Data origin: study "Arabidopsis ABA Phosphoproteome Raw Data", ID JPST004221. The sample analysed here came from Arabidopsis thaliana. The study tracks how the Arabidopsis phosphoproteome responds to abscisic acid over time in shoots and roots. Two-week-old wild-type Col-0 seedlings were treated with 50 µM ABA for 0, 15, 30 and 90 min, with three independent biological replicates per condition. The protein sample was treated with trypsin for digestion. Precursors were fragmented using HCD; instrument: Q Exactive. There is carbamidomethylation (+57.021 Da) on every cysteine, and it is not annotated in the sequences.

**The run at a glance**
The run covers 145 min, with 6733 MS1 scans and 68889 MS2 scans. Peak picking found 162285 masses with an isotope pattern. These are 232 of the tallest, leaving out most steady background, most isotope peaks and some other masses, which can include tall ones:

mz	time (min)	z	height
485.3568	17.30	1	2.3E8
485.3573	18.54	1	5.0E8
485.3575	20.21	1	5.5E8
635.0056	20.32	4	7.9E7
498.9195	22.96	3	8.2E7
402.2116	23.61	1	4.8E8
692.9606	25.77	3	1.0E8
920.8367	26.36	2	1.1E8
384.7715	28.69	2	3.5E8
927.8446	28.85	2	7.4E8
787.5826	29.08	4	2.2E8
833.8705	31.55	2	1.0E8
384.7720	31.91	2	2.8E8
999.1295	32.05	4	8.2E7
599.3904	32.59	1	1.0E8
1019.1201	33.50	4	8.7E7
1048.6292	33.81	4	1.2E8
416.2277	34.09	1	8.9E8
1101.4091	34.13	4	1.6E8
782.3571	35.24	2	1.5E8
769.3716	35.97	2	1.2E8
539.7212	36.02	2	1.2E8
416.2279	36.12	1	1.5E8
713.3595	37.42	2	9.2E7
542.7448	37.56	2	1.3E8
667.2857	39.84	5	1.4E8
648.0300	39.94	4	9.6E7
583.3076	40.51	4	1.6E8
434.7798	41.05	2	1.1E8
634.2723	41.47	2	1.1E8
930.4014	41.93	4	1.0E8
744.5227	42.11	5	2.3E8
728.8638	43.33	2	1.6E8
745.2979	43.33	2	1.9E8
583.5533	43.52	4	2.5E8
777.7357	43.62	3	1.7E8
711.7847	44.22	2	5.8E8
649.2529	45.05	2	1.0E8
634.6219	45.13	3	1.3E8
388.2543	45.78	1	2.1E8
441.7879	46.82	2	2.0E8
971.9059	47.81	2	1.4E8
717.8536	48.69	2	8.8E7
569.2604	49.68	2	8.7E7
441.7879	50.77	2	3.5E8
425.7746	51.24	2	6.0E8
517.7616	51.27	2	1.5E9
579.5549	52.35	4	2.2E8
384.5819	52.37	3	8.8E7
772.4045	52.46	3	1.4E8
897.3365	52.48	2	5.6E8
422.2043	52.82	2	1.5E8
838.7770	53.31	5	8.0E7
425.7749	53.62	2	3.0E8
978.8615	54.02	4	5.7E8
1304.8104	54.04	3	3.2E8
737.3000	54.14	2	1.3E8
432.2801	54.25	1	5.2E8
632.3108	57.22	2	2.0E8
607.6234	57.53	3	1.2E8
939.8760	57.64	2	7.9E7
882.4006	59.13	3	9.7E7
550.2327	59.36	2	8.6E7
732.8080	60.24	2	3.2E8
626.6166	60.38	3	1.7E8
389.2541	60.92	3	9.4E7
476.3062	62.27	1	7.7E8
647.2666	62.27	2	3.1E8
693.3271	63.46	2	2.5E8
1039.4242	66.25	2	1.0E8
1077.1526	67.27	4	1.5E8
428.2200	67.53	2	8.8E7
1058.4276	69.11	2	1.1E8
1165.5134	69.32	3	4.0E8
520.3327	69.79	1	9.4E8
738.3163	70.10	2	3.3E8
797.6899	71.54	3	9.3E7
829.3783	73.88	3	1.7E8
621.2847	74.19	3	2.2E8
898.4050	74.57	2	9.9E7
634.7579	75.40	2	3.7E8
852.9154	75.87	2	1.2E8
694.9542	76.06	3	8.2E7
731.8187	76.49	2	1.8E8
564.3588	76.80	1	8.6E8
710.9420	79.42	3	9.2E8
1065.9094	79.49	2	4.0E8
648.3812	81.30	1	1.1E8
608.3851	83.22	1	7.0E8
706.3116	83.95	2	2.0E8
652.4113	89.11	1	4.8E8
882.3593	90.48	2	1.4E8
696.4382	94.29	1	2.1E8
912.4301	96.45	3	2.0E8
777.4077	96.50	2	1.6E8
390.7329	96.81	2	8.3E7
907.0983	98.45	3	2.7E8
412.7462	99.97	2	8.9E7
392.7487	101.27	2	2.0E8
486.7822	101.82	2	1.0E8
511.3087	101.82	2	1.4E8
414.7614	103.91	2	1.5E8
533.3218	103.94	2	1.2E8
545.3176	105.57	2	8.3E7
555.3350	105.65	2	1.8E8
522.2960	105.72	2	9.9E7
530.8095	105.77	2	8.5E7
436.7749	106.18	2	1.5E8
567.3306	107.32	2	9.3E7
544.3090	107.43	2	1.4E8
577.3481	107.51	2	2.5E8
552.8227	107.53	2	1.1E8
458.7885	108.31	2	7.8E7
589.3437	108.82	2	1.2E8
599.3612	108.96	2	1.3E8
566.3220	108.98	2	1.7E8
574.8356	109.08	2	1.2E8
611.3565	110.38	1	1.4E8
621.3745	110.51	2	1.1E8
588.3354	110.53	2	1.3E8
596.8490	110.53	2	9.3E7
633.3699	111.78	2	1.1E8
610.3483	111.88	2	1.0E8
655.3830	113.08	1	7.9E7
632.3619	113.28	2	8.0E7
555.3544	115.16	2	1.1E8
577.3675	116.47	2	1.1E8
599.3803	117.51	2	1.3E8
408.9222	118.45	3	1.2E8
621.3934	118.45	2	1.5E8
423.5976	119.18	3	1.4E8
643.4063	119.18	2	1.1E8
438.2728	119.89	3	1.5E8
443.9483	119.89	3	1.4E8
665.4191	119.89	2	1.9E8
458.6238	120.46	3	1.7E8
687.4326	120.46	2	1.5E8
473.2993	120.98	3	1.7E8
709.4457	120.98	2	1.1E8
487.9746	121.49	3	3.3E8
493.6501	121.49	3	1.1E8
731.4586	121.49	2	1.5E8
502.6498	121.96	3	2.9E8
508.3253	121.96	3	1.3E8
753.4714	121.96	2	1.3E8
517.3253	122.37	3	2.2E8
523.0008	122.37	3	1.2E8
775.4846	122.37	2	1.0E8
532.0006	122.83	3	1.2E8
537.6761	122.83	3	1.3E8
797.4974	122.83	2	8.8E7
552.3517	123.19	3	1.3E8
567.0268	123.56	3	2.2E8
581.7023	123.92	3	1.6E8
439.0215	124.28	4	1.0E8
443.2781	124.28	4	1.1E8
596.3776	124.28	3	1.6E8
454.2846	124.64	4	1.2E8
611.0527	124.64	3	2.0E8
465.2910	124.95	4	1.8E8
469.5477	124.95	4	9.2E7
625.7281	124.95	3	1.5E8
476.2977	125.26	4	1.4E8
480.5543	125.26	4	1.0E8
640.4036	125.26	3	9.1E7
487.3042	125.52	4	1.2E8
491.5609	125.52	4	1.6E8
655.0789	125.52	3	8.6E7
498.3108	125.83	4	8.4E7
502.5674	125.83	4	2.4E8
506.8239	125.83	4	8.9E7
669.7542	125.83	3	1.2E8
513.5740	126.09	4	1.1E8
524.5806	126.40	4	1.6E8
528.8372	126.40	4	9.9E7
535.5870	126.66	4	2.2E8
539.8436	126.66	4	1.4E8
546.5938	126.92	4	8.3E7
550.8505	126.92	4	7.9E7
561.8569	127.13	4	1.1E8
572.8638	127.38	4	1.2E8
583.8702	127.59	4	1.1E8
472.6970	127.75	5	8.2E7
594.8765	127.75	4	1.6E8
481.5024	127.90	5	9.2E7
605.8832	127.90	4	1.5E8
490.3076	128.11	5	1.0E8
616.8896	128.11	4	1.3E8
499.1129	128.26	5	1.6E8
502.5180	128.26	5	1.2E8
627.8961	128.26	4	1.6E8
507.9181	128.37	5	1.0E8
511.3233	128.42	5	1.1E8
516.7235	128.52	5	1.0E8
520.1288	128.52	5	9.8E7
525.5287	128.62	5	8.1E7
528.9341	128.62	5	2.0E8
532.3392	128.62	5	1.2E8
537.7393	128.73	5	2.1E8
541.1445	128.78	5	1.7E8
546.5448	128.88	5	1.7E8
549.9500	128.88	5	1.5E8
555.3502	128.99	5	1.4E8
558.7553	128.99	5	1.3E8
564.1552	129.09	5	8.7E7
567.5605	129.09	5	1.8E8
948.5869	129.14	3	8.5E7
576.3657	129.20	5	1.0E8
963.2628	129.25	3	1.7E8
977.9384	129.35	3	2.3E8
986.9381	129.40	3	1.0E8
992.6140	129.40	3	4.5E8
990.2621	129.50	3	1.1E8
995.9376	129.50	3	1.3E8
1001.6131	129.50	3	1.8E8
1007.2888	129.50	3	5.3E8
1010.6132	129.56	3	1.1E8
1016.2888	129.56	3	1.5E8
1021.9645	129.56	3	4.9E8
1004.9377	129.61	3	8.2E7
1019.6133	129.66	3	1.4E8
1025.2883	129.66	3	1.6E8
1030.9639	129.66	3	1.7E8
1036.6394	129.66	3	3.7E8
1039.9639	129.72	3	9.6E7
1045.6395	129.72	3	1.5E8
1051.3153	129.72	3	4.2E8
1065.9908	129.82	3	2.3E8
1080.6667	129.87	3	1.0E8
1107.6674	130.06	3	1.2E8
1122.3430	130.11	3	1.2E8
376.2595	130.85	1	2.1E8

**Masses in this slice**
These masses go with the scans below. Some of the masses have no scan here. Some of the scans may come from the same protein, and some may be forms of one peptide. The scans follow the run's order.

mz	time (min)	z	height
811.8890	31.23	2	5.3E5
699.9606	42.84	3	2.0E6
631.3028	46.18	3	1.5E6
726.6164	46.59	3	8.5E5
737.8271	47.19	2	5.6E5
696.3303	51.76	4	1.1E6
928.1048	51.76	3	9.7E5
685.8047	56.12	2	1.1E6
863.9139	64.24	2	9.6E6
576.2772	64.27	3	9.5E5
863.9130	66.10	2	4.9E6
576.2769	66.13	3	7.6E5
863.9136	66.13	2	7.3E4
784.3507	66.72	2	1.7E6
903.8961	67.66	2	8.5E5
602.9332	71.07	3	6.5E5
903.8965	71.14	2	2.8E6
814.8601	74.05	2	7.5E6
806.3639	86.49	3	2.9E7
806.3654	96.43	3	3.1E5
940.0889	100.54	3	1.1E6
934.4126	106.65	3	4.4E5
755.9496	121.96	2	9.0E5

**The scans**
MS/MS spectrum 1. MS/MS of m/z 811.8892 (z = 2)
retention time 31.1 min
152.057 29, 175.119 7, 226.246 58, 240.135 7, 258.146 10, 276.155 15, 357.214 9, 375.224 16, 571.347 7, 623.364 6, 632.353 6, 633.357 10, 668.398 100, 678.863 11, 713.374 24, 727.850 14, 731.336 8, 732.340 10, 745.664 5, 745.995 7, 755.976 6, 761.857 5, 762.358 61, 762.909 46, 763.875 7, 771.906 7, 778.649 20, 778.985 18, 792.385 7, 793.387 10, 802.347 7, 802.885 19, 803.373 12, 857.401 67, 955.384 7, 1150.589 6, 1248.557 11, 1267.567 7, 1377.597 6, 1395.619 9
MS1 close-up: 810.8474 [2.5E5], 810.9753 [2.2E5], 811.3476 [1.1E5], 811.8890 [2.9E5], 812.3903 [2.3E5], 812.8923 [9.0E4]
Interpreted peaks:
276.155 y2 +EK
375.224 y3 +V
571.347 y5 +PV
668.398 y6 +P
1395.619 y13
357.214 b3 +KVE
955.384 b9
1248.557 b12 +PPV
258.146 y2-18
1377.597 y13-18
857.401 b9-98
1150.589 b12-98
762.909 precursor-98^2
802.885 precursor-18^2
803.373 precursor-17^2
Peptide matches:
- KVESGGSET(+79.97)PPVVEK (0.35)
- KVESGGS(+79.97)ETPPVVEK (0.25)
- KVES(+79.97)GGSETPPVVEK (0.25)
From: Eukaryotic translation initiation factor 4B1 (EIF4B1, Q9LIN5)

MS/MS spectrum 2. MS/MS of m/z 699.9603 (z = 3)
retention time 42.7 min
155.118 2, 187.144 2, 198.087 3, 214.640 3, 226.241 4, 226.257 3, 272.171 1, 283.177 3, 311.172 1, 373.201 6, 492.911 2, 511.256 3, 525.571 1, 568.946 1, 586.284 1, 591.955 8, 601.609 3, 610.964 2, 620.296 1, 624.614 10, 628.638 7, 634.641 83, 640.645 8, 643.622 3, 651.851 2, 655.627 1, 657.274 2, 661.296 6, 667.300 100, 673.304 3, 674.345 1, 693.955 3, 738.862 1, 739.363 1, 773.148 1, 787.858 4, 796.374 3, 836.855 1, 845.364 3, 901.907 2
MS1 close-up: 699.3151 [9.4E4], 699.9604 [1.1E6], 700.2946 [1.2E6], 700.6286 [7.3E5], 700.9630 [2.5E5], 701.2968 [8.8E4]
Interpreted peaks:
272.171 y2 +PR
214.640 y3^2 +R
373.201 y6^2 +STE
511.256 y8^2 +FE
787.858 y12^2
845.364 y13^2 +D
901.907 y14^2 +I
601.609 y14^3
657.274 y15^3 +S(+79.97)
674.345 y11-98^2
738.862 y12-98^2
796.374 y13-98^2
836.855 y13-17^2
198.087 b3-98
311.172 b4-98
667.300 precursor-98^3
693.955 precursor-18^3
739.363 y12-98^2 iso1
Peptide matches:
- AGS(+79.97)IDETRS(+79.97)FESTERPR (0.65)
- AGS(+79.97)IDET(+79.97)RSFESTERPR (0.30)
From: Eukaryotic translation initiation factor 4B1 (EIF4B1, Q9LIN5)

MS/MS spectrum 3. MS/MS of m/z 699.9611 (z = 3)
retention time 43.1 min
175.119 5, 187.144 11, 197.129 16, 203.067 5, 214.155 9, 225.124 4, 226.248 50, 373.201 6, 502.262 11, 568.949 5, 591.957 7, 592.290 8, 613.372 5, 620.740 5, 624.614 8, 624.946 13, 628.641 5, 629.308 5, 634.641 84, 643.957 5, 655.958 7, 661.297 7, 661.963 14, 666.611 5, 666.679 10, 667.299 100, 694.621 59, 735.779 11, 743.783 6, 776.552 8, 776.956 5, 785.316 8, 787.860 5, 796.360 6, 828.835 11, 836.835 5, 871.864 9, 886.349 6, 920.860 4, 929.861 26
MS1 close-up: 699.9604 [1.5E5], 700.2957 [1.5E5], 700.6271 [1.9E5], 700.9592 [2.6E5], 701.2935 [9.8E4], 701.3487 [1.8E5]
Interpreted peaks:
175.119 y1 +R
373.201 y6^2
787.860 y12^2
667.299 precursor-98^3
Peptide matches:
- AGS(+79.97)IDETRS(+79.97)FESTERPR (0.30)
- AGS(+79.97)IDET(+79.97)RSFESTERPR (0.10)
- AGS(+79.97)IDETRSFES(+79.97)TERPR (0.05)
From: Eukaryotic translation initiation factor 4B1 (EIF4B1, Q9LIN5), if the peptide is right

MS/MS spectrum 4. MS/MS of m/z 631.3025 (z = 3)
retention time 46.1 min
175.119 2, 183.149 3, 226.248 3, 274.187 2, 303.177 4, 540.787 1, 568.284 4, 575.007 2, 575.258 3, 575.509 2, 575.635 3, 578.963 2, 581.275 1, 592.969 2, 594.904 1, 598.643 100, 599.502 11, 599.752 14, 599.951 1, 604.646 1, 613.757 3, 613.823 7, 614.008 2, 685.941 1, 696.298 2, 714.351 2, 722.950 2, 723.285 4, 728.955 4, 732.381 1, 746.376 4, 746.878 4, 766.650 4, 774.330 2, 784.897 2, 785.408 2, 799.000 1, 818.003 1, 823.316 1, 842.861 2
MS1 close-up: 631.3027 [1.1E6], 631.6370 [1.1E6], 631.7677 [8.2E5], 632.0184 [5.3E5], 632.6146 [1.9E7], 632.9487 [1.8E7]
Interpreted peaks:
175.119 y1 +R
303.177 y2 +Q
714.351 y6
613.823 y10^2
784.897 y14^2
575.635 y15^3 +R
568.284 b6-98
540.787 b10-98^2
746.376 b14-98^2
598.643 precursor-98^3
746.878 b14-98^2 iso1
Peptide matches:
- S(+79.97)RGAVDAWVRPANEQR (0.90)
From: Eukaryotic translation initiation factor 4B1 (EIF4B1, Q9LIN5)

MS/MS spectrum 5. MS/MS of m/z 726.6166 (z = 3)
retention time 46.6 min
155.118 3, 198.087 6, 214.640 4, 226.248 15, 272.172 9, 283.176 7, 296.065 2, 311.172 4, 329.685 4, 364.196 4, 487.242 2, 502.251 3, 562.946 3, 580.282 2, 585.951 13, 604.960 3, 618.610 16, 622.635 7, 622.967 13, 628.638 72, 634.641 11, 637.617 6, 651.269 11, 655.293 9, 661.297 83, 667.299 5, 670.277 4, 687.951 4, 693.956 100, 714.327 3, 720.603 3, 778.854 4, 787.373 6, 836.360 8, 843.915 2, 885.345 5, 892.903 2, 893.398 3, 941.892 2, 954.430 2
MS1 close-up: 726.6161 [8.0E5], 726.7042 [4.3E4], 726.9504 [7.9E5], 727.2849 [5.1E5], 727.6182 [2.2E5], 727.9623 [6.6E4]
Interpreted peaks:
272.172 y2 +PR
214.640 y3^2 +R
329.685 y5^2 +TE
885.345 y13^2
941.892 y14^2 +I
296.065 b3 +AGS(+79.97)
364.196 y6-98^2
502.251 y8-98^2
714.327 y11-98^2
778.854 y12-98^2
836.360 y13-98^2
892.903 y14-98^2
198.087 b3-98
311.172 b4-98
693.956 precursor-98^3
720.603 precursor-18^3
893.398 y14-98^2 iso1
Peptide matches:
- AGS(+79.97)IDETRS(+79.97)FES(+79.97)TERPR (0.65)
- AGS(+79.97)IDET(+79.97)RSFES(+79.97)TERPR (0.25)
From: Eukaryotic translation initiation factor 4B1 (EIF4B1, Q9LIN5)

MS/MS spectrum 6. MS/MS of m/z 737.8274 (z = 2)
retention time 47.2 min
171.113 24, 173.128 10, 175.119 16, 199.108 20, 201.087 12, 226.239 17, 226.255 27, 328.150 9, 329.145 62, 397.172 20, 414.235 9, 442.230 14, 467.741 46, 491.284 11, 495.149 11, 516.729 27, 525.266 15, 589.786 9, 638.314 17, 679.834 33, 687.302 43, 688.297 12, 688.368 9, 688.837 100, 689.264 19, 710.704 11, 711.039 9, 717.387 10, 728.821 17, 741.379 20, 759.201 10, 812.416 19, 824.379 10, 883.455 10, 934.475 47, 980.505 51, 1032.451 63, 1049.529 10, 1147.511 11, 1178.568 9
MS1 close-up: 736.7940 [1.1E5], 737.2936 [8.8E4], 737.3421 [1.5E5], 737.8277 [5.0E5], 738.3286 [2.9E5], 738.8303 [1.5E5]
Interpreted peaks:
491.284 y5
741.379 y7 +SY
812.416 y8 +A
883.455 y9 +A
442.230 y9^2
980.505 y10 +P
1147.511 y11 +S(+79.97)
687.302 y13^2 +PE
199.108 b2 +TP
328.150 b3 +E
495.149 b4 +S(+79.97)
1049.529 y11-98
525.266 y11-98^2
1178.568 y12-98
589.786 y12-98^2
638.314 y13-98^2
397.172 b4-98
171.113 a2
688.837 precursor-98^2
728.821 precursor-18^2
Peptide matches:
- TPES(+79.97)PAASYSSGLK (0.99)
From: Guanine nucleotide exchange factor SPIKE 1 (SPK1, Q8SAB7)

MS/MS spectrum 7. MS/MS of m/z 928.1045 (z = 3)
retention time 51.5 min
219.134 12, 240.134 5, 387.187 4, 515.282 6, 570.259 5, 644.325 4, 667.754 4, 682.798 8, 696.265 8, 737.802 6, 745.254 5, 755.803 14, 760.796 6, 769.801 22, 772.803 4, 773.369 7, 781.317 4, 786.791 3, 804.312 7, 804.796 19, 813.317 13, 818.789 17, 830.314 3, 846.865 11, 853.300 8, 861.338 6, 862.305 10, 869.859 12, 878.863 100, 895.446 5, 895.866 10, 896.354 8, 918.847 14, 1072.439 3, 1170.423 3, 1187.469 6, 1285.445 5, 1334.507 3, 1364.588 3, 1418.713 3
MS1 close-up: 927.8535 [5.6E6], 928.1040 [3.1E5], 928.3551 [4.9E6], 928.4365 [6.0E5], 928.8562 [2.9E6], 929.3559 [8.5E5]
Interpreted peaks:
1364.588 y12
682.798 y12^2
1418.713 b14
895.446 precursor-98^3
Peptide matches:
- SHLRPPGNISGSQSPPVES(+79.97)PGSYHSK (0.30)
- SHLRPPGNISGSQSPPVESPGSYHS(+79.97)K (0.15)
- SHLRPPGNISGSQSPPVESPGS(+79.97)YHSK (0.10)
From: Auxilin-related protein 1 (AUXI1, Q9SU08), if the peptide is right

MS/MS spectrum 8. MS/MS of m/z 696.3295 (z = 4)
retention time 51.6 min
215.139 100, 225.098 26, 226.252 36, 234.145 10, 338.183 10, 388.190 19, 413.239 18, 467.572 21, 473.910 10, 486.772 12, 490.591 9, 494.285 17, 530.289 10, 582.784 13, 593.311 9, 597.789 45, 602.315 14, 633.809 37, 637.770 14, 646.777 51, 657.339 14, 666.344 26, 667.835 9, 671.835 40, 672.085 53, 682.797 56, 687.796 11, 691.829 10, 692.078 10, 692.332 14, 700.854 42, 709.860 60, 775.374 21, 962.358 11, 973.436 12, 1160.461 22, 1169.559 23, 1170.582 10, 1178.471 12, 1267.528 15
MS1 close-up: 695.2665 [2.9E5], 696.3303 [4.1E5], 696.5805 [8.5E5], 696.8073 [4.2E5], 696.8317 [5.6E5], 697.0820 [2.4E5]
Interpreted peaks:
234.145 y2 +SK
775.374 y7
388.190 y7^2
1267.528 y11
682.797 y12^2 +P
225.098 b2 +SH
338.183 b3 +L
494.285 b4 +R
486.772 b9^2
530.289 b10^2 +S
602.315 b12^2 +GS
666.344 b13^2 +Q
709.860 b14^2 +S
973.436 y9-98
1169.559 y11-98
633.809 y12-98^2
593.311 b12-18^2
657.339 b13-18^2
700.854 b14-18^2
671.835 precursor-98^4
691.829 precursor-18^4
692.078 precursor-17^4
672.085 precursor-98^4 iso1
692.332 precursor-17^4 iso1
Peptide matches:
- SHLRPPGNISGSQSPPVES(+79.97)PGSYHSK (0.90)
From: Auxilin-related protein 1 (AUXI1, Q9SU08)

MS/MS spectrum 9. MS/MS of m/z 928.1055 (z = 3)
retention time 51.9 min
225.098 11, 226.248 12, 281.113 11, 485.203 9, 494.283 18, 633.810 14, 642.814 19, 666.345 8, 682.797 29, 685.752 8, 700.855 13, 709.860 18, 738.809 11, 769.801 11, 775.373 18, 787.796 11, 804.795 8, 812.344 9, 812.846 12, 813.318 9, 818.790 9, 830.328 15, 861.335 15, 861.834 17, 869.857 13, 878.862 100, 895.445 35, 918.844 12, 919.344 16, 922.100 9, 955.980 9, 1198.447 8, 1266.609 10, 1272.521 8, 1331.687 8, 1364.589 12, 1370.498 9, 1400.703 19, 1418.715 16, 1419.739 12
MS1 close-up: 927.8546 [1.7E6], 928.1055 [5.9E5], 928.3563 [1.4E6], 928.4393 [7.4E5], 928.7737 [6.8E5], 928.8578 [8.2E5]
Same neutral mass as scan 8, in a different charge state and at about the same time. Recurring here: scan 8's b2, b4, b13^2, b14^2, y7 and y12^2.
Interpreted peaks:
775.373 y7
1364.589 y12
682.797 y12^2
225.098 b2 +SH
494.283 b4 +LR
1331.687 b13
666.345 b13^2
1418.715 b14 +S
709.860 b14^2
1266.609 y12-98
633.810 y12-98^2
1400.703 b14-18
700.855 b14-18^2
895.445 precursor-98^3
922.100 precursor-18^3
Peptide matches:
- SHLRPPGNISGSQSPPVES(+79.97)PGSYHSK (0.60)
From: Auxilin-related protein 1 (AUXI1, Q9SU08), if the peptide is right

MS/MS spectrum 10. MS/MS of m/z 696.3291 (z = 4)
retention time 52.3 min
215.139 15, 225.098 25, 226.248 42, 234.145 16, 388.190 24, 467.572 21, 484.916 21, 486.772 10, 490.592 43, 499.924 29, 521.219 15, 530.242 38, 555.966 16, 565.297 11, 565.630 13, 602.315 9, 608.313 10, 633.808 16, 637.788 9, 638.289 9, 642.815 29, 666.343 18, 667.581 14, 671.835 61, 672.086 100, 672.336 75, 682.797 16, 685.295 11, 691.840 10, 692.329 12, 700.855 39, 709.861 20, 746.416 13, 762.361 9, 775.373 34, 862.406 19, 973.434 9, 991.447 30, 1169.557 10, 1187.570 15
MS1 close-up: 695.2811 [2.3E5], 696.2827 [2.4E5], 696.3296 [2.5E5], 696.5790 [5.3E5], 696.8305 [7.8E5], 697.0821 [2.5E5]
The same precursor as scan 8. A modification may sit on another residue here, which would move the fragments between the two sites. Recurring here: scan 8's b2, b9^2, b12^2, b13^2, y2, y7 and y7^2.
Interpreted peaks:
234.145 y2 +SK
775.373 y7
388.190 y7^2
862.406 y8 +S
991.447 y9 +E
1187.570 y11 +PV
642.815 y12^2 +P
225.098 b2 +SH
486.772 b9^2
602.315 b12^2 +SGS
666.343 b13^2 +Q
973.434 y9-18
1169.557 y11-18
633.808 y12-18^2
700.855 b14-98^2
671.835 precursor-98^4
672.086 precursor-98^4 iso1
672.336 precursor-98^4 iso2
Peptide matches:
- SHLRPPGNISGSQS(+79.97)PPVESPGSYHSK (0.90)
From: Auxilin-related protein 1 (AUXI1, Q9SU08)

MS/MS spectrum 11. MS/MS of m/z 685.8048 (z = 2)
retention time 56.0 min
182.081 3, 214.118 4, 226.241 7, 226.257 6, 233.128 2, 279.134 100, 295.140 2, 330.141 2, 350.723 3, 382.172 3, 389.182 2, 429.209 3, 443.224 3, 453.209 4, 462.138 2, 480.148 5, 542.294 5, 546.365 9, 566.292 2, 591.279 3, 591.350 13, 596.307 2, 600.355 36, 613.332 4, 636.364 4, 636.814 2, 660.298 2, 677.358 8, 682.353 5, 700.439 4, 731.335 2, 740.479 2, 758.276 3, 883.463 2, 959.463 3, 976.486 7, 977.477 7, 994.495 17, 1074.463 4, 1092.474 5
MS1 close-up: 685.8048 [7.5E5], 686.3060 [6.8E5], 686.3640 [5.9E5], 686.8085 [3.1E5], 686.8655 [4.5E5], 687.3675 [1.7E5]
Interpreted peaks:
182.081 y1 +Y
279.134 y2 +P
591.279 y5 +PSQ
758.276 y6 +S(+79.97)
214.118 b2 +VN
429.209 b4 +SQ
542.294 b5 +L
613.332 b6 +A
1092.474 b10
389.182 y3-18
660.298 y6-98
731.335 y7-98
596.307 b6-17
682.353 b7-98
994.495 b10-98
1074.463 b10-18
636.814 precursor-98^2
330.141 int. NSQ
443.224 int. NSQL
480.148 int. S(+79.97)PSQ
Peptide matches:
- VNSQLAS(+79.97)PSQPY (0.99)
From: Guanine nucleotide exchange factor SPIKE 1 (SPK1, Q8SAB7)

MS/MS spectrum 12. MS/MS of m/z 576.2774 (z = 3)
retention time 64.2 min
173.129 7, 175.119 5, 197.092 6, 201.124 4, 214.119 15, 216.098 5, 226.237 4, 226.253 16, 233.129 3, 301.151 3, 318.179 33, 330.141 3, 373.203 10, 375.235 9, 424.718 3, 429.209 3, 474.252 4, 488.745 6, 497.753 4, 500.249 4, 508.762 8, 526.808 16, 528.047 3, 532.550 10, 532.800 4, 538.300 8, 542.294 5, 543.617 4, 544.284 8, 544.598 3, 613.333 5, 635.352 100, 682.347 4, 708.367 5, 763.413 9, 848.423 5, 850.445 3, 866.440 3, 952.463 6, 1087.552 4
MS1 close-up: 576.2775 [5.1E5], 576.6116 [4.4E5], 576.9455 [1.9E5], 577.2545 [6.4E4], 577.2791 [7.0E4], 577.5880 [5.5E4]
Compared with scan 11, this peptide measures about 356.22 Da heavier. The peaks in common include that scan's b2, b4, b5 and b6. Moved by the same mass: that scan's y1 to 538.300 (y4 here), y2 to 635.352 (y5 here).
Interpreted peaks:
175.119 y1 +R
375.235 y3 +SL
538.300 y4 +Y
635.352 y5 +P
318.179 y5^2
763.413 y6 +Q
850.445 y7 +S
474.252 y8^2 +P
214.119 b2 +VN
301.151 b3 +S
429.209 b4 +Q
542.294 b5 +L
613.333 b6 +A
373.203 y6-18^2
508.762 y9-98^2
1087.552 y10-98
544.284 y10-98^2
708.367 y13-98^2
197.092 b2-17
682.347 b7-98
866.440 b9-98
543.617 precursor-98^3
173.129 int. SL-28
201.124 int. SL
216.098 int. SQ
330.141 int. NSQ
Peptide matches:
- VNSQLAS(+79.97)PSQPYSLR (0.99)
From: Guanine nucleotide exchange factor SPIKE 1 (SPK1, Q8SAB7)

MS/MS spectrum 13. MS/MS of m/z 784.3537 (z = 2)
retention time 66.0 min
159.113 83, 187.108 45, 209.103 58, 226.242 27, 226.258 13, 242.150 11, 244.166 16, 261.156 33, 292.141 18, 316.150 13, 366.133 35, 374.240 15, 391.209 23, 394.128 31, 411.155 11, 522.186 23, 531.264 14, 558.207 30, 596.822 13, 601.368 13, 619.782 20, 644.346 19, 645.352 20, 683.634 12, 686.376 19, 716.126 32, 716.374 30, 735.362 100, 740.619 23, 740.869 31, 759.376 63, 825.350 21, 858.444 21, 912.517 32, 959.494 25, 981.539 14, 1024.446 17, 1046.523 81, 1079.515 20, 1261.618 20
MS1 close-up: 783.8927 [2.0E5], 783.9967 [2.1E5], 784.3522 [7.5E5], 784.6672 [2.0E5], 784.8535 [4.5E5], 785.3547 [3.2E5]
Interpreted peaks:
261.156 y2 +NK
374.240 y3 +I
601.368 y5 +NL
912.517 y8 +PDV
1079.515 y9 +S(+79.97)
209.103 b2 +AH
981.539 y9-98
1261.618 y11-98
292.141 b3-98
391.209 b4-98
558.207 b5-98
735.362 precursor-98^2
Peptide matches:
- AHT(+79.97)VS(+79.97)PDVNLINK (0.99)
From: Actin cytoskeleton-regulatory complex pan-like protein (At3g20350, B7ZWR9)

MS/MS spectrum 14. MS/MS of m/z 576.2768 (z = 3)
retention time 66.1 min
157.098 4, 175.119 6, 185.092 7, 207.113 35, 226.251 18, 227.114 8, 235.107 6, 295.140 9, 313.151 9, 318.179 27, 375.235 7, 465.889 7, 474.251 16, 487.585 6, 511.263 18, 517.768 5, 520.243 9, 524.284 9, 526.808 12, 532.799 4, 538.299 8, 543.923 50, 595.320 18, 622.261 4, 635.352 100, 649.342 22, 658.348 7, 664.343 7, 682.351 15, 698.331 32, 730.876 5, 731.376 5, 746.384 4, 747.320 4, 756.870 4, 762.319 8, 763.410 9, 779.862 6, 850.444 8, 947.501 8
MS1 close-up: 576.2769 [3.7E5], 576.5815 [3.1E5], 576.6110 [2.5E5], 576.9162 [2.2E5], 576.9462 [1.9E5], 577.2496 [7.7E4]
Same precursor as scan 12, but 2 min later. A modification may sit on another residue here, which would move the fragments between the two sites. Recurring here: that scan's y1, y3, y4, y5, y5^2, y6, y7 and y8^2.
Interpreted peaks:
175.119 y1 +R
375.235 y3 +SL
538.299 y4 +Y
635.352 y5 +P
318.179 y5^2
763.410 y6 +Q
850.444 y7 +S
947.501 y8 +P
474.251 y8^2
517.768 y9^2 +S
622.261 b5
746.384 y6-17
524.284 b5-98
595.320 b6-98
682.351 b7-98
762.319 b7-18
157.098 int. SP-28
185.092 int. SP
295.140 int. PSQ-18
313.151 int. PSQ
Peptide matches:
- VNS(+79.97)QLASPSQPYSLR (0.99)
From: Guanine nucleotide exchange factor SPIKE 1 (SPK1, Q8SAB7)

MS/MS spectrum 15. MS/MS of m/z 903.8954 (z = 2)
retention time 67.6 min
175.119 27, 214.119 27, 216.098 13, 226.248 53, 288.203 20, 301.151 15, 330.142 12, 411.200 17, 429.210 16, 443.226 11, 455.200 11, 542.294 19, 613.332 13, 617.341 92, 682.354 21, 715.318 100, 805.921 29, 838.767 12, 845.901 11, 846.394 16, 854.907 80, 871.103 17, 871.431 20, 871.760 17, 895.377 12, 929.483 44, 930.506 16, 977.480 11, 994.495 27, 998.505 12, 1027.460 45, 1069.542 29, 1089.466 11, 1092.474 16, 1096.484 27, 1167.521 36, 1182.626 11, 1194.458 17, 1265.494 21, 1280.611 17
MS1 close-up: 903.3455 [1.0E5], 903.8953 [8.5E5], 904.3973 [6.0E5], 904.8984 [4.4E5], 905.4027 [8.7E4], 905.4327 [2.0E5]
Relative to scan 12, the neutral mass is about 79.97 Da heavier. Recurring here: scan 12's b2, b3, b4, b5, b6 and y1. Shifted by that mass: scan 12's y3 to 455.200, y5 to 715.318.
Interpreted peaks:
175.119 y1 +R
288.203 y2 +L
455.200 y3 +S(+79.97)
715.318 y5 +PY
1027.460 y8 +PSQ
1194.458 y9 +S(+79.97)
1265.494 y10 +A
214.119 b2 +VN
301.151 b3 +S
429.210 b4 +Q
542.294 b5 +L
613.332 b6 +A
1092.474 b10
617.341 y5-98
929.483 y8-98
1096.484 y9-98
1167.521 y10-98
1280.611 y11-98
411.200 b4-18
682.354 b7-98
994.495 b10-98
854.907 precursor-98^2
895.377 precursor-17^2
216.098 int. SQ
330.142 int. NSQ
443.226 int. NSQL
Peptide matches:
- VNSQLAS(+79.97)PSQPYS(+79.97)LR (0.99)
From: Guanine nucleotide exchange factor SPIKE 1 (SPK1, Q8SAB7)

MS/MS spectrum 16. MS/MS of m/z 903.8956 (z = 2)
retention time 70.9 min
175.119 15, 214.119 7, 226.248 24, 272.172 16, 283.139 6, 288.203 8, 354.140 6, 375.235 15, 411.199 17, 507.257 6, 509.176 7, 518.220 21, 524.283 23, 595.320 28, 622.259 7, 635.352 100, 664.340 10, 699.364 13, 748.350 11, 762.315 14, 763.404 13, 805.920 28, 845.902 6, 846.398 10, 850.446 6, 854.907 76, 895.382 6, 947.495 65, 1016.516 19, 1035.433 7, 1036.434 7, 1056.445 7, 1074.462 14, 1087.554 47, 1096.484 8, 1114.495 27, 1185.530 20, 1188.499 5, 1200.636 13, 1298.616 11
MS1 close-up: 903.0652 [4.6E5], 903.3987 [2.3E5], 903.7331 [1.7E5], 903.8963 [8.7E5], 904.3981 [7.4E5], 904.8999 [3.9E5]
The same precursor as scan 15, but 3 min later. A modification may sit on another residue here, which would move the fragments between the two sites. Shared peaks include that scan's b2, y1 and y2.
Interpreted peaks:
175.119 y1 +R
288.203 y2 +L
375.235 y3 +S
635.352 y5 +PY
763.404 y6 +Q
850.446 y7 +S
947.495 y8 +P
1114.495 y9 +S(+79.97)
1185.530 y10 +A
1298.616 y11 +L
214.119 b2 +VN
509.176 b4 +S(+79.97)Q
622.259 b5 +L
1016.516 y9-98
1096.484 y9-18
1087.554 y10-98
1200.636 y11-98
748.350 y13-98^2
283.139 b3-98
411.199 b4-98
524.283 b5-98
595.320 b6-98
762.315 b7-98
1074.462 b10-98
854.907 precursor-98^2
895.382 precursor-17^2
Peptide matches:
- VNS(+79.97)QLAS(+79.97)PSQPYSLR (0.99)
From: Guanine nucleotide exchange factor SPIKE 1 (SPK1, Q8SAB7)

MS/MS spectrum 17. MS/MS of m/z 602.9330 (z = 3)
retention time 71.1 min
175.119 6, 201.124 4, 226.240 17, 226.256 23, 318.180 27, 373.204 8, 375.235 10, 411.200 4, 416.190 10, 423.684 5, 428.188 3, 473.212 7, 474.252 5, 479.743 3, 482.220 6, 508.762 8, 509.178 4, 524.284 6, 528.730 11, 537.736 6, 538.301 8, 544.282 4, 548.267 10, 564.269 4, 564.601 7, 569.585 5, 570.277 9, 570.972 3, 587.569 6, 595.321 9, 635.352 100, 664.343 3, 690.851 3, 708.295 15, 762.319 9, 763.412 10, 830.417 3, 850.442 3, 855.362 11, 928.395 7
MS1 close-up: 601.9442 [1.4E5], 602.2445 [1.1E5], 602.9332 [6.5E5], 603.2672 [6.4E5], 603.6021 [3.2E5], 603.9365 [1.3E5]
Same neutral mass as scan 16, at another charge and at about the same time. The peaks in common include that scan's b4, y1, y3, y5, y6 and y7.
Interpreted peaks:
175.119 y1 +R
375.235 y3 +SL
538.301 y4 +Y
635.352 y5 +P
318.180 y5^2
763.412 y6 +Q
850.442 y7 +S
474.252 y8^2 +P
509.178 b4
373.204 y6-18^2
508.762 y9-98^2
544.282 y10-98^2
411.200 b4-98
524.284 b5-98
595.321 b6-98
762.319 b7-98
570.277 precursor-98^3
201.124 int. SL
Peptide matches:
- VNS(+79.97)QLAS(+79.97)PSQPYSLR (0.99)
From: Guanine nucleotide exchange factor SPIKE 1 (SPK1, Q8SAB7)

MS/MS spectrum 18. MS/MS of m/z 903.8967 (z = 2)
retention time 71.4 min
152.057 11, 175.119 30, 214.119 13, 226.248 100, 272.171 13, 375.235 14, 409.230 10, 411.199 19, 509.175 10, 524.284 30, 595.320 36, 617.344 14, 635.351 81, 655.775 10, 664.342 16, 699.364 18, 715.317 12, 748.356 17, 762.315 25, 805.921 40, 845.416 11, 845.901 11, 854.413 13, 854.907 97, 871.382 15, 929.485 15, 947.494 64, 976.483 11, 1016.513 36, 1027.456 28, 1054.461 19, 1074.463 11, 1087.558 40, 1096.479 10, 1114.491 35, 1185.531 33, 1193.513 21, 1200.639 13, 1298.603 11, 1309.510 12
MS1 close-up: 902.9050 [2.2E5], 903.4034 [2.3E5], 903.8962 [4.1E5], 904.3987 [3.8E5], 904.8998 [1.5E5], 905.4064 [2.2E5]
Same neutral mass as scan 17, at another charge and at about the same time. Shared peaks include scan 17's b4, y1, y3 and y5.
Interpreted peaks:
175.119 y1 +R
375.235 y3 +SL
635.351 y5 +PY
947.494 y8 +PSQ
1114.491 y9 +S(+79.97)
1185.531 y10 +A
1298.603 y11 +L
214.119 b2 +VN
509.175 b4 +S(+79.97)Q
617.344 y5-18
929.485 y8-18
1016.513 y9-98
1096.479 y9-18
1087.558 y10-98
1200.639 y11-98
748.356 y13-98^2
411.199 b4-98
524.284 b5-98
595.320 b6-98
762.315 b7-98
1074.463 b10-98
854.907 precursor-98^2
Peptide matches:
- VNS(+79.97)QLAS(+79.97)PSQPYSLR (0.85)
- VNS(+79.97)QLASPS(+79.97)QPYSLR (0.15)
From: Guanine nucleotide exchange factor SPIKE 1 (SPK1, Q8SAB7)

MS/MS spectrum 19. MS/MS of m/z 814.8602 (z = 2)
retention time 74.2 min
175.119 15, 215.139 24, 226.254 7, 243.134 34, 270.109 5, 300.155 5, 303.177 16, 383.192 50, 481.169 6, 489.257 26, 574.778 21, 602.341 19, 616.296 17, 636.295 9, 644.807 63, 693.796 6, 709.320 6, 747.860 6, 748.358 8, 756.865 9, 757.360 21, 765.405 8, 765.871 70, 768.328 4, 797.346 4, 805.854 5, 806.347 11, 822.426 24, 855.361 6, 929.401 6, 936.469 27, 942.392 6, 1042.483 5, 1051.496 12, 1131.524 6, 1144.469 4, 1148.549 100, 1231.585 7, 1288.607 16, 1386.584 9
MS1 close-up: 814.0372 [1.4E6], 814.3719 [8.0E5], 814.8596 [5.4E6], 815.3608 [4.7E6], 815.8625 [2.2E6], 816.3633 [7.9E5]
Interpreted peaks:
175.119 y1 +R
303.177 y2 +Q
489.257 y3 +W
602.341 y4 +L
765.405 y5 +Y
822.426 y6 +G
936.469 y7 +N
1051.496 y8 +D
1148.549 y9 +P
574.778 y9^2
1386.584 y11 +GT(+79.97)
693.796 y11^2
243.134 b2 +LE
300.155 b3 +G
481.169 b4 +T(+79.97)
1131.524 y9-17
1231.585 y10-98
616.296 y10-98^2
1288.607 y11-98
644.807 y11-98^2
383.192 b4-98
709.320 b7-98
929.401 b9-98
1042.483 b10-98
215.139 a2
765.871 precursor-98^2
805.854 precursor-18^2
806.347 precursor-17^2
Peptide matches:
- LEGT(+79.97)PDNGYLWQR (0.99)
From: Guanine nucleotide exchange factor SPIKE 1 (SPK1, Q8SAB7)

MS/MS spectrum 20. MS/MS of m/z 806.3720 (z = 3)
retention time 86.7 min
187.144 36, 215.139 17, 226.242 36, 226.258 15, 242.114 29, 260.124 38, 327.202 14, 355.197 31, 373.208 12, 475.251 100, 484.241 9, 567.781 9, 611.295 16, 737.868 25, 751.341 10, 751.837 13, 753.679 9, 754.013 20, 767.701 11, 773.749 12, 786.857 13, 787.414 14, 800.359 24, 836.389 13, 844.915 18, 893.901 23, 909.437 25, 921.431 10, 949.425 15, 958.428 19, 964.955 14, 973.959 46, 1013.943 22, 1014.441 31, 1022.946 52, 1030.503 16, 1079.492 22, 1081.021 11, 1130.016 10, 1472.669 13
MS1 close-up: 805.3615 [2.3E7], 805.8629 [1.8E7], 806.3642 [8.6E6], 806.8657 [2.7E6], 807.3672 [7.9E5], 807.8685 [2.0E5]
Interpreted peaks:
475.251 y5
921.431 y9
567.781 y11^2 +GR
611.295 y12^2 +S
751.341 y14^2 +S(+79.97)I
786.857 y15^2 +A
836.389 y16^2 +V
893.901 y17^2 +D
958.428 y18^2 +E
1022.946 y19^2 +E
1079.492 y20^2 +I
1130.016 y21^2 +T
753.679 y21^3
260.124 b3 +SAT
373.208 b4 +I
737.868 y15-98^2
844.915 y17-98^2
909.437 y18-98^2
949.425 y18-18^2
973.959 y19-98^2
1013.943 y19-18^2
1014.441 y19-17^2
1030.503 y20-98^2
1081.021 y21-98^2
242.114 b3-18
355.197 b4-18
484.241 b5-18
800.359 precursor-18^3
187.144 int. TI-28
215.139 int. TI
751.837 y14^2 iso1
754.013 y21^3 iso1
Peptide matches:
- SATIEEDVAS(+79.97)ISGRPFSDPGSSK (0.90)
- SATIEEDVASIS(+79.97)GRPFSDPGSSK (0.05)
From: Guanine nucleotide exchange factor SPIKE 1 (SPK1, Q8SAB7)

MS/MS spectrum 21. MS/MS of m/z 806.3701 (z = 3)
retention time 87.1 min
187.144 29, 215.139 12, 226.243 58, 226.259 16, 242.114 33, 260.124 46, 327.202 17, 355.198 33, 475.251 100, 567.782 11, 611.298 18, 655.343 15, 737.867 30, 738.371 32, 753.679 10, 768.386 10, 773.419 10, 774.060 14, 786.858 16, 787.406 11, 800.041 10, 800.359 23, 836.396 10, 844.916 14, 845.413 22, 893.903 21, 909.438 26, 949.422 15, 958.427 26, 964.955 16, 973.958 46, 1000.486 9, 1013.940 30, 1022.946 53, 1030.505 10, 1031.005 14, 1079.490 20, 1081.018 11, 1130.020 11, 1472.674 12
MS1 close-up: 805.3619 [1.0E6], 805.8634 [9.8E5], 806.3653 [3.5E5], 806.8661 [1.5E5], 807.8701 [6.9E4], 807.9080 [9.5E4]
Same precursor as scan 20 and at about the same time. Recurring here: that scan's y15^2, y16^2, y17^2, y18^2, y19^2, y20^2, y21^2 and y21^3.
Interpreted peaks:
475.251 y5
567.782 y11^2
611.298 y12^2 +S
786.858 y15^2 +AS(+79.97)I
836.396 y16^2 +V
893.903 y17^2 +D
958.427 y18^2 +E
1022.946 y19^2 +E
1079.490 y20^2 +I
1130.020 y21^2 +T
753.679 y21^3
260.124 b3 +SAT
737.867 y15-98^2
787.406 y16-98^2
844.916 y17-98^2
909.438 y18-98^2
949.422 y18-18^2
973.958 y19-98^2
1013.940 y19-18^2
1030.505 y20-98^2
1081.018 y21-98^2
242.114 b3-18
355.198 b4-18
800.359 precursor-18^3
187.144 int. TI-28
215.139 int. TI
738.371 y15-98^2 iso1
845.413 y17-98^2 iso1
1031.005 y20-98^2 iso1
Peptide matches:
- SATIEEDVAS(+79.97)ISGRPFSDPGSSK (0.85)
From: Guanine nucleotide exchange factor SPIKE 1 (SPK1, Q8SAB7)

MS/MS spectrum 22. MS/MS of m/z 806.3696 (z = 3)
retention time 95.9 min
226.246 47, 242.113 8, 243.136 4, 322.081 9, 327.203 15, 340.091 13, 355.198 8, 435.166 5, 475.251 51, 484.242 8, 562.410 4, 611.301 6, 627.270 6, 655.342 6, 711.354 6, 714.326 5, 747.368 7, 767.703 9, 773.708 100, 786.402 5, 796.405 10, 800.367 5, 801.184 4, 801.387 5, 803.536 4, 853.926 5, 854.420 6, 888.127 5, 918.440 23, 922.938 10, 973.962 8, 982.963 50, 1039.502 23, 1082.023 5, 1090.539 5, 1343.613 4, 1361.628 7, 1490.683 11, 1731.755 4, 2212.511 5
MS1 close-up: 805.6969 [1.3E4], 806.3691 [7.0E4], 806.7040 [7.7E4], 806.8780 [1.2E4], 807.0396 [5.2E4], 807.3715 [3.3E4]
Interpreted peaks:
475.251 y5
611.301 y12^2
711.354 y14^2 +SI
796.405 y16^2 +VA
853.926 y17^2 +D
918.440 y18^2 +E
982.963 y19^2 +E
1039.502 y20^2 +I
340.091 b3 +S(+79.97)AT
973.962 y19-18^2
242.113 b3-98
322.081 b3-18
355.198 b4-98
435.166 b4-18
484.242 b5-98
922.938 b18-98^2
773.708 precursor-98^3
800.367 precursor-18^3
243.136 int. IE
854.420 y17^2 iso1
Peptide matches:
- S(+79.97)ATIEEDVASISGRPFSDPGSSK (0.85)
From: Guanine nucleotide exchange factor SPIKE 1 (SPK1, Q8SAB7)

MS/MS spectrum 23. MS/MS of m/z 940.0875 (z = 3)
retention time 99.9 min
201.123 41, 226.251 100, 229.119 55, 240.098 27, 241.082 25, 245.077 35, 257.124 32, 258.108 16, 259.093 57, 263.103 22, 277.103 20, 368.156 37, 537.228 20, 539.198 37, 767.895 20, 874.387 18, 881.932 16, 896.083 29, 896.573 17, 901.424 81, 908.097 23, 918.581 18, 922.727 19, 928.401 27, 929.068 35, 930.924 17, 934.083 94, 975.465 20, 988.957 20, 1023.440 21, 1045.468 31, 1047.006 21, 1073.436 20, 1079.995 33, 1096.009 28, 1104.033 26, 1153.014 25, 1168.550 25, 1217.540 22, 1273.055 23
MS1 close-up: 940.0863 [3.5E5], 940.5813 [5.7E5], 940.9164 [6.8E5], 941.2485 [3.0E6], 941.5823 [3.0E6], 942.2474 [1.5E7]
Interpreted peaks:
874.387 y15^2
930.924 y16^2 +L
1045.468 y18^2 +ND
1096.009 y19^2 +T
1153.014 y20^2 +N
1217.540 y21^2 +E
257.124 b2 +QQ
767.895 y14-98^2
881.932 y16-98^2
1047.006 y19-98^2
1104.033 y20-98^2
1168.550 y21-98^2
1273.055 y22-17^2
240.098 b2-17
368.156 b3-17
934.083 precursor-18^3
Peptide matches:
- QQQENTNDLDSFFSSISRPNS(+79.97)APR (0.25)
- QQQENTNDLDSFFSSIS(+79.97)RPNSAPR (0.20)
- QQQENTNDLDSFFS(+79.97)SISRPNSAPR (0.15)
- QQQENTNDLDSFFSS(+79.97)ISRPNSAPR (0.15)
From: Auxilin-related protein 1 (AUXI1, Q9SU08), if the peptide is right

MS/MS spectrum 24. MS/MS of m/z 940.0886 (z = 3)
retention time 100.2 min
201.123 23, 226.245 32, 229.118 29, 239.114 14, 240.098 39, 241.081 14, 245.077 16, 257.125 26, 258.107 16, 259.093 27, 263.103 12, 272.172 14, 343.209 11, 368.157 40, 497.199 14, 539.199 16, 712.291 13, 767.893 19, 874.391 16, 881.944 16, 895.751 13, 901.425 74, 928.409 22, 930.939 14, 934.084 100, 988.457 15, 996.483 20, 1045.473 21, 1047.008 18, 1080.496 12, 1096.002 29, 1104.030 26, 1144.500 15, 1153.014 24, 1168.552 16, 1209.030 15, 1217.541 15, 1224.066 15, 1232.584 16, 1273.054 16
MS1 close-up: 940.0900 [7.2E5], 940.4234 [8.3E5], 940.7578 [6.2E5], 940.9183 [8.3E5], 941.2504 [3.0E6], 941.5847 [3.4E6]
Interpreted peaks:
272.172 y2 +PR
343.209 y3 +A
874.391 y15^2
930.939 y16^2 +L
988.457 y17^2 +D
1045.473 y18^2 +N
1096.002 y19^2 +T
1153.014 y20^2 +N
1217.541 y21^2 +E
257.125 b2 +QQ
767.893 y14-98^2
881.944 y16-98^2
996.483 y18-98^2
1047.008 y19-98^2
1104.030 y20-98^2
1144.500 y20-17^2
1168.552 y21-98^2
1209.030 y21-17^2
1232.584 y22-98^2
1273.054 y22-17^2
239.114 b2-18
240.098 b2-17
368.157 b3-17
497.199 b4-17
712.291 b6-17
934.084 precursor-18^3
201.123 int. SI
229.118 int. DL
258.107 int. QE
Peptide matches:
- QQQENTNDLDSFFSSISRPNS(+79.97)APR (0.25)
- QQQENTNDLDSFFSSIS(+79.97)RPNSAPR (0.20)
- QQQENTNDLDS(+79.97)FFSSISRPNSAPR (0.15)
- QQQENTNDLDSFFS(+79.97)SISRPNSAPR (0.15)
From: Auxilin-related protein 1 (AUXI1, Q9SU08), if the peptide is right

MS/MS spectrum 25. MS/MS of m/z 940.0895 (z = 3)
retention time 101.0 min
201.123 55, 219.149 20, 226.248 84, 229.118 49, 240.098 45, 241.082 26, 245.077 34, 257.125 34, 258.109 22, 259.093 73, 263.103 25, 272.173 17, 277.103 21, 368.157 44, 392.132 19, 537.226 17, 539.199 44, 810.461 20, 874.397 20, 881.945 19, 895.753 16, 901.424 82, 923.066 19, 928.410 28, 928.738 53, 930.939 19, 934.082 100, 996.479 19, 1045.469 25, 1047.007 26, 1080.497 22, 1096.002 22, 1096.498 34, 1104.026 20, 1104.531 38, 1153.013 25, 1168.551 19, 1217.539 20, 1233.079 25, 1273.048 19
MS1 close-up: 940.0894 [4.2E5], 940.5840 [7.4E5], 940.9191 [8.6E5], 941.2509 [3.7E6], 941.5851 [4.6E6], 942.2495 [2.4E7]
Interpreted peaks:
272.173 y2 +PR
874.397 y15^2
930.939 y16^2 +L
1045.469 y18^2 +ND
1096.002 y19^2 +T
1153.013 y20^2 +N
1217.539 y21^2 +E
257.125 b2 +QQ
881.945 y16-98^2
996.479 y18-98^2
1047.007 y19-98^2
1104.026 y20-98^2
1168.551 y21-98^2
1273.048 y22-17^2
240.098 b2-17
368.157 b3-17
934.082 precursor-18^3
1096.498 y19^2 iso1
1104.531 y20-98^2 iso1
Peptide matches:
- QQQENTNDLDSFFSSISRPNS(+79.97)APR (0.25)
- QQQENTNDLDSFFSSIS(+79.97)RPNSAPR (0.20)
- QQQENTNDLDSFFS(+79.97)SISRPNSAPR (0.15)
- QQQENTNDLDSFFSS(+79.97)ISRPNSAPR (0.15)
From: Auxilin-related protein 1 (AUXI1, Q9SU08), if the peptide is right

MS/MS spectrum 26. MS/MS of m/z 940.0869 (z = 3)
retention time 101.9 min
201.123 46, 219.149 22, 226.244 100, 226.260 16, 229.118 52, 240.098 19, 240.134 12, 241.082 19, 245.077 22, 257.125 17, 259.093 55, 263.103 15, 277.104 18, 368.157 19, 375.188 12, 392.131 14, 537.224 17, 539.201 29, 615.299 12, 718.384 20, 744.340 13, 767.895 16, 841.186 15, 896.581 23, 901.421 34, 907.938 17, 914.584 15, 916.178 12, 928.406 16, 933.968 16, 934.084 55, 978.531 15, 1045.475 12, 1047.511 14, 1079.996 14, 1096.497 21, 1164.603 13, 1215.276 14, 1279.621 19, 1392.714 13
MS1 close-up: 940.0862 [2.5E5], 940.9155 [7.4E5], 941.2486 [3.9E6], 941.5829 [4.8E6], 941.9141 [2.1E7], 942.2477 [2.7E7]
Interpreted peaks:
1045.475 y18^2
257.125 b2 +QQ
767.895 y14-98^2
240.098 b2-17
368.157 b3-17
934.084 precursor-18^3
Peptide matches:
- QQQENTNDLDSFFSSISRPNS(+79.97)APR (0.15)
- QQQENTNDLDSFFSSIS(+79.97)RPNSAPR (0.15)
- QQQENTNDLDS(+79.97)FFSSISRPNSAPR (0.10)
- QQQENTNDLDSFFS(+79.97)SISRPNSAPR (0.10)
From: Auxilin-related protein 1 (AUXI1, Q9SU08), if the peptide is right
Probably mixed in: DDAWLDGEFISTVQQR (2+), giving y6 718.384, y8 978.531, y10 1164.603, y11 1279.621, y12 1392.714

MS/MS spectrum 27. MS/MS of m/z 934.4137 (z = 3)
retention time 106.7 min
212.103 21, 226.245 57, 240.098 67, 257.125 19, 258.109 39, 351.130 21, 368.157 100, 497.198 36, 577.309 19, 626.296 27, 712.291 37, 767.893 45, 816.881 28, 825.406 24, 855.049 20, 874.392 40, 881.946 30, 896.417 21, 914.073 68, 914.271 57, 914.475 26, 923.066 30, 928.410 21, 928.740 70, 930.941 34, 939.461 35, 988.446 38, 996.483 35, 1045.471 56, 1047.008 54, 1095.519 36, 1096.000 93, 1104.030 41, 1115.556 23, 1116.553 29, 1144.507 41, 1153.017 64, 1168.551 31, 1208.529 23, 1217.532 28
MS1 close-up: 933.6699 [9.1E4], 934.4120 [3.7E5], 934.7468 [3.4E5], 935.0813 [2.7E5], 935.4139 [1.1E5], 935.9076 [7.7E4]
Interpreted peaks:
626.296 y11^2
816.881 y14^2 +SFF
874.392 y15^2 +D
930.941 y16^2 +L
988.446 y17^2 +D
1045.471 y18^2 +N
1096.000 y19^2 +T
1153.017 y20^2 +N
1217.532 y21^2 +E
240.098 b2 +(-17.03)-QQ
368.157 b3 +Q
497.198 b4 +E
712.291 b6 +NT
577.309 y11-98^2
767.893 y14-98^2
825.406 y15-98^2
881.946 y16-98^2
939.461 y17-98^2
996.483 y18-98^2
1047.008 y19-98^2
1104.030 y20-98^2
1144.507 y20-17^2
1168.551 y21-98^2
1208.529 y21-18^2
351.130 b3-17
212.103 a2
928.410 precursor-18^3
928.740 precursor-17^3
257.125 int. QQ
258.109 int. QE
Peptide matches:
- (-17.03)-QQQENTNDLDSFFS(+79.97)SISRPNSAPR (0.30)
- (-17.03)-QQQENTNDLDSFFSS(+79.97)ISRPNSAPR (0.25)
- (-17.03)-QQQENTNDLDSFFSSISRPNS(+79.97)APR (0.20)
- (-17.03)-QQQENTNDLDSFFSSIS(+79.97)RPNSAPR (0.15)
From: Auxilin-related protein 1 (AUXI1, Q9SU08)

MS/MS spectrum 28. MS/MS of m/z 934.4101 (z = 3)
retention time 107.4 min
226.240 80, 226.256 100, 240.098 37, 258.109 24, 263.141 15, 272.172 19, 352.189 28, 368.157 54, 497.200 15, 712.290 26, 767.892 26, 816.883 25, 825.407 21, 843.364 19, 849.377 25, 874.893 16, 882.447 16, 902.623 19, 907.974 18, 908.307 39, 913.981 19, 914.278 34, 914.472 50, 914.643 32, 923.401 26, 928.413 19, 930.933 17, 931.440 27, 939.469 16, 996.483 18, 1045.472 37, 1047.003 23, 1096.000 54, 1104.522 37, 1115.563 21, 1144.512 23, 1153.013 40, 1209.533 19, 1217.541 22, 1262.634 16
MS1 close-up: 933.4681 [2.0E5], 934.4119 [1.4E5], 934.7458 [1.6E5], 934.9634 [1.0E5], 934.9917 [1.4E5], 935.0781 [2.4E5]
Interpreted peaks:
272.172 y2 +PR
816.883 y14^2
930.933 y16^2 +LD
1045.472 y18^2 +ND
1096.000 y19^2 +T
1153.013 y20^2 +N
1217.541 y21^2 +E
240.098 b2 +(-17.03)-QQ
368.157 b3 +Q
497.200 b4 +E
712.290 b6 +NT
767.892 y14-98^2
825.407 y15-98^2
939.469 y17-98^2
996.483 y18-98^2
1047.003 y19-98^2
1144.512 y20-17^2
928.413 precursor-18^3
258.109 int. QE
931.440 y16^2 iso1
Peptide matches:
- (-17.03)-QQQENTNDLDSFFSSISRPNS(+79.97)APR (0.25)
- (-17.03)-QQQENTNDLDS(+79.97)FFSSISRPNSAPR (0.20)
- (-17.03)-QQQENTNDLDSFFSSIS(+79.97)RPNSAPR (0.15)
- (-17.03)-QQQENTNDLDSFFSS(+79.97)ISRPNSAPR (0.15)
From: Auxilin-related protein 1 (AUXI1, Q9SU08), if the peptide is right

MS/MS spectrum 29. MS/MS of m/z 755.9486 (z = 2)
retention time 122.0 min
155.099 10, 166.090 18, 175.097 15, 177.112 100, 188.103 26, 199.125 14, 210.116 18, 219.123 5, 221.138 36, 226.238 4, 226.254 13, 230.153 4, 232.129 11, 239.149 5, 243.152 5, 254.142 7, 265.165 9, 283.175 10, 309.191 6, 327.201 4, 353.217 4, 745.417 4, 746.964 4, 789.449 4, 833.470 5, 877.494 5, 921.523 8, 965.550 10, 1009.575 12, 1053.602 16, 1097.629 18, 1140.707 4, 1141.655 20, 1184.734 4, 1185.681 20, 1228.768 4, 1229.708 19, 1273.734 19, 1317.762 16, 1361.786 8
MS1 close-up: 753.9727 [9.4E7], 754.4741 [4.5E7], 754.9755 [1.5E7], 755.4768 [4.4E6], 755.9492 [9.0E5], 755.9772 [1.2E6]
Interpreted peaks: no ion series assigned
Peptide matches: not identified

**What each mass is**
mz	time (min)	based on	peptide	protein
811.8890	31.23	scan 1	KVESGGSET(+79.97)PPVVEK (site uncertain)	EIF4B1
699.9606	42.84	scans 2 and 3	AGS(+79.97)IDETRS(+79.97)FESTERPR (site uncertain)	EIF4B1
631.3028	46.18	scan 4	S(+79.97)RGAVDAWVRPANEQR	EIF4B1
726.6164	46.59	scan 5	AGS(+79.97)IDETRS(+79.97)FES(+79.97)TERPR (site uncertain)	EIF4B1
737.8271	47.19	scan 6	TPES(+79.97)PAASYSSGLK	SPK1
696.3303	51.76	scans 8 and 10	SHLRPPGNISGSQSPPVES(+79.97)PGSYHSK	AUXI1
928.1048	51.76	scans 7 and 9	SHLRPPGNISGSQSPPVES(+79.97)PGSYHSK (uncertain)	AUXI1, if the peptide is right
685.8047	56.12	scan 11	VNSQLAS(+79.97)PSQPY	SPK1
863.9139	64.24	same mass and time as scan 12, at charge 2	VNSQLAS(+79.97)PSQPYSLR	SPK1
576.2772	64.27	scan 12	VNSQLAS(+79.97)PSQPYSLR	SPK1
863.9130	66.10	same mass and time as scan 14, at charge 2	VNS(+79.97)QLASPSQPYSLR	SPK1
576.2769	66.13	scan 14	VNS(+79.97)QLASPSQPYSLR	SPK1
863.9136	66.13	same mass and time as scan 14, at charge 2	VNS(+79.97)QLASPSQPYSLR	SPK1
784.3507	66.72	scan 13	AHT(+79.97)VS(+79.97)PDVNLINK	Actin cytoskeleton-regulatory complex pan-like protein (B7ZWR9)
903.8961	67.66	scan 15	VNSQLAS(+79.97)PSQPYS(+79.97)LR	SPK1
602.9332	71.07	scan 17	VNS(+79.97)QLAS(+79.97)PSQPYSLR	SPK1
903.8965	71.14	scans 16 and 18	VNS(+79.97)QLAS(+79.97)PSQPYSLR	SPK1
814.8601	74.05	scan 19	LEGT(+79.97)PDNGYLWQR	SPK1
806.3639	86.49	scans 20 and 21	SATIEEDVAS(+79.97)ISGRPFSDPGSSK (site uncertain)	SPK1
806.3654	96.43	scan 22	S(+79.97)ATIEEDVASISGRPFSDPGSSK	SPK1
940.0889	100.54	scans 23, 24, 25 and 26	QQQENTNDLDSFFSSISRPNS(+79.97)APR (only a guess)	AUXI1, if the peptide is right
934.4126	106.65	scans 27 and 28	(-17.03)-QQQENTNDLDSFFS(+79.97)SISRPNSAPR (site uncertain)	AUXI1
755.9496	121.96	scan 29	not assigned	-

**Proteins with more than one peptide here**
- Scans 1, 2, 4 and 5: 3 peptides of Eukaryotic translation initiation factor 4B1 (EIF4B1, Q9LIN5). These scans cover residues 261-275 and 478-510 of its 532 residues. Scan 3 may belong here too.
- Scans 6, 11, 12, 14, 15, 16, 17, 18, 19, 20, 21 and 22: 5 peptides of Guanine nucleotide exchange factor SPIKE 1 (SPK1, Q8SAB7). These scans cover residues 89-111, 139-152 and 1076-1103 of its 1830 residues.
- Scans 8, 10 and 27: 2 peptides of Auxilin-related protein 1 (AUXI1, Q9SU08). These scans cover residues 299-324 and 670-693 of its 904 residues. Scans 7, 9, 23, 24, 25, 26 and 28 may belong here too.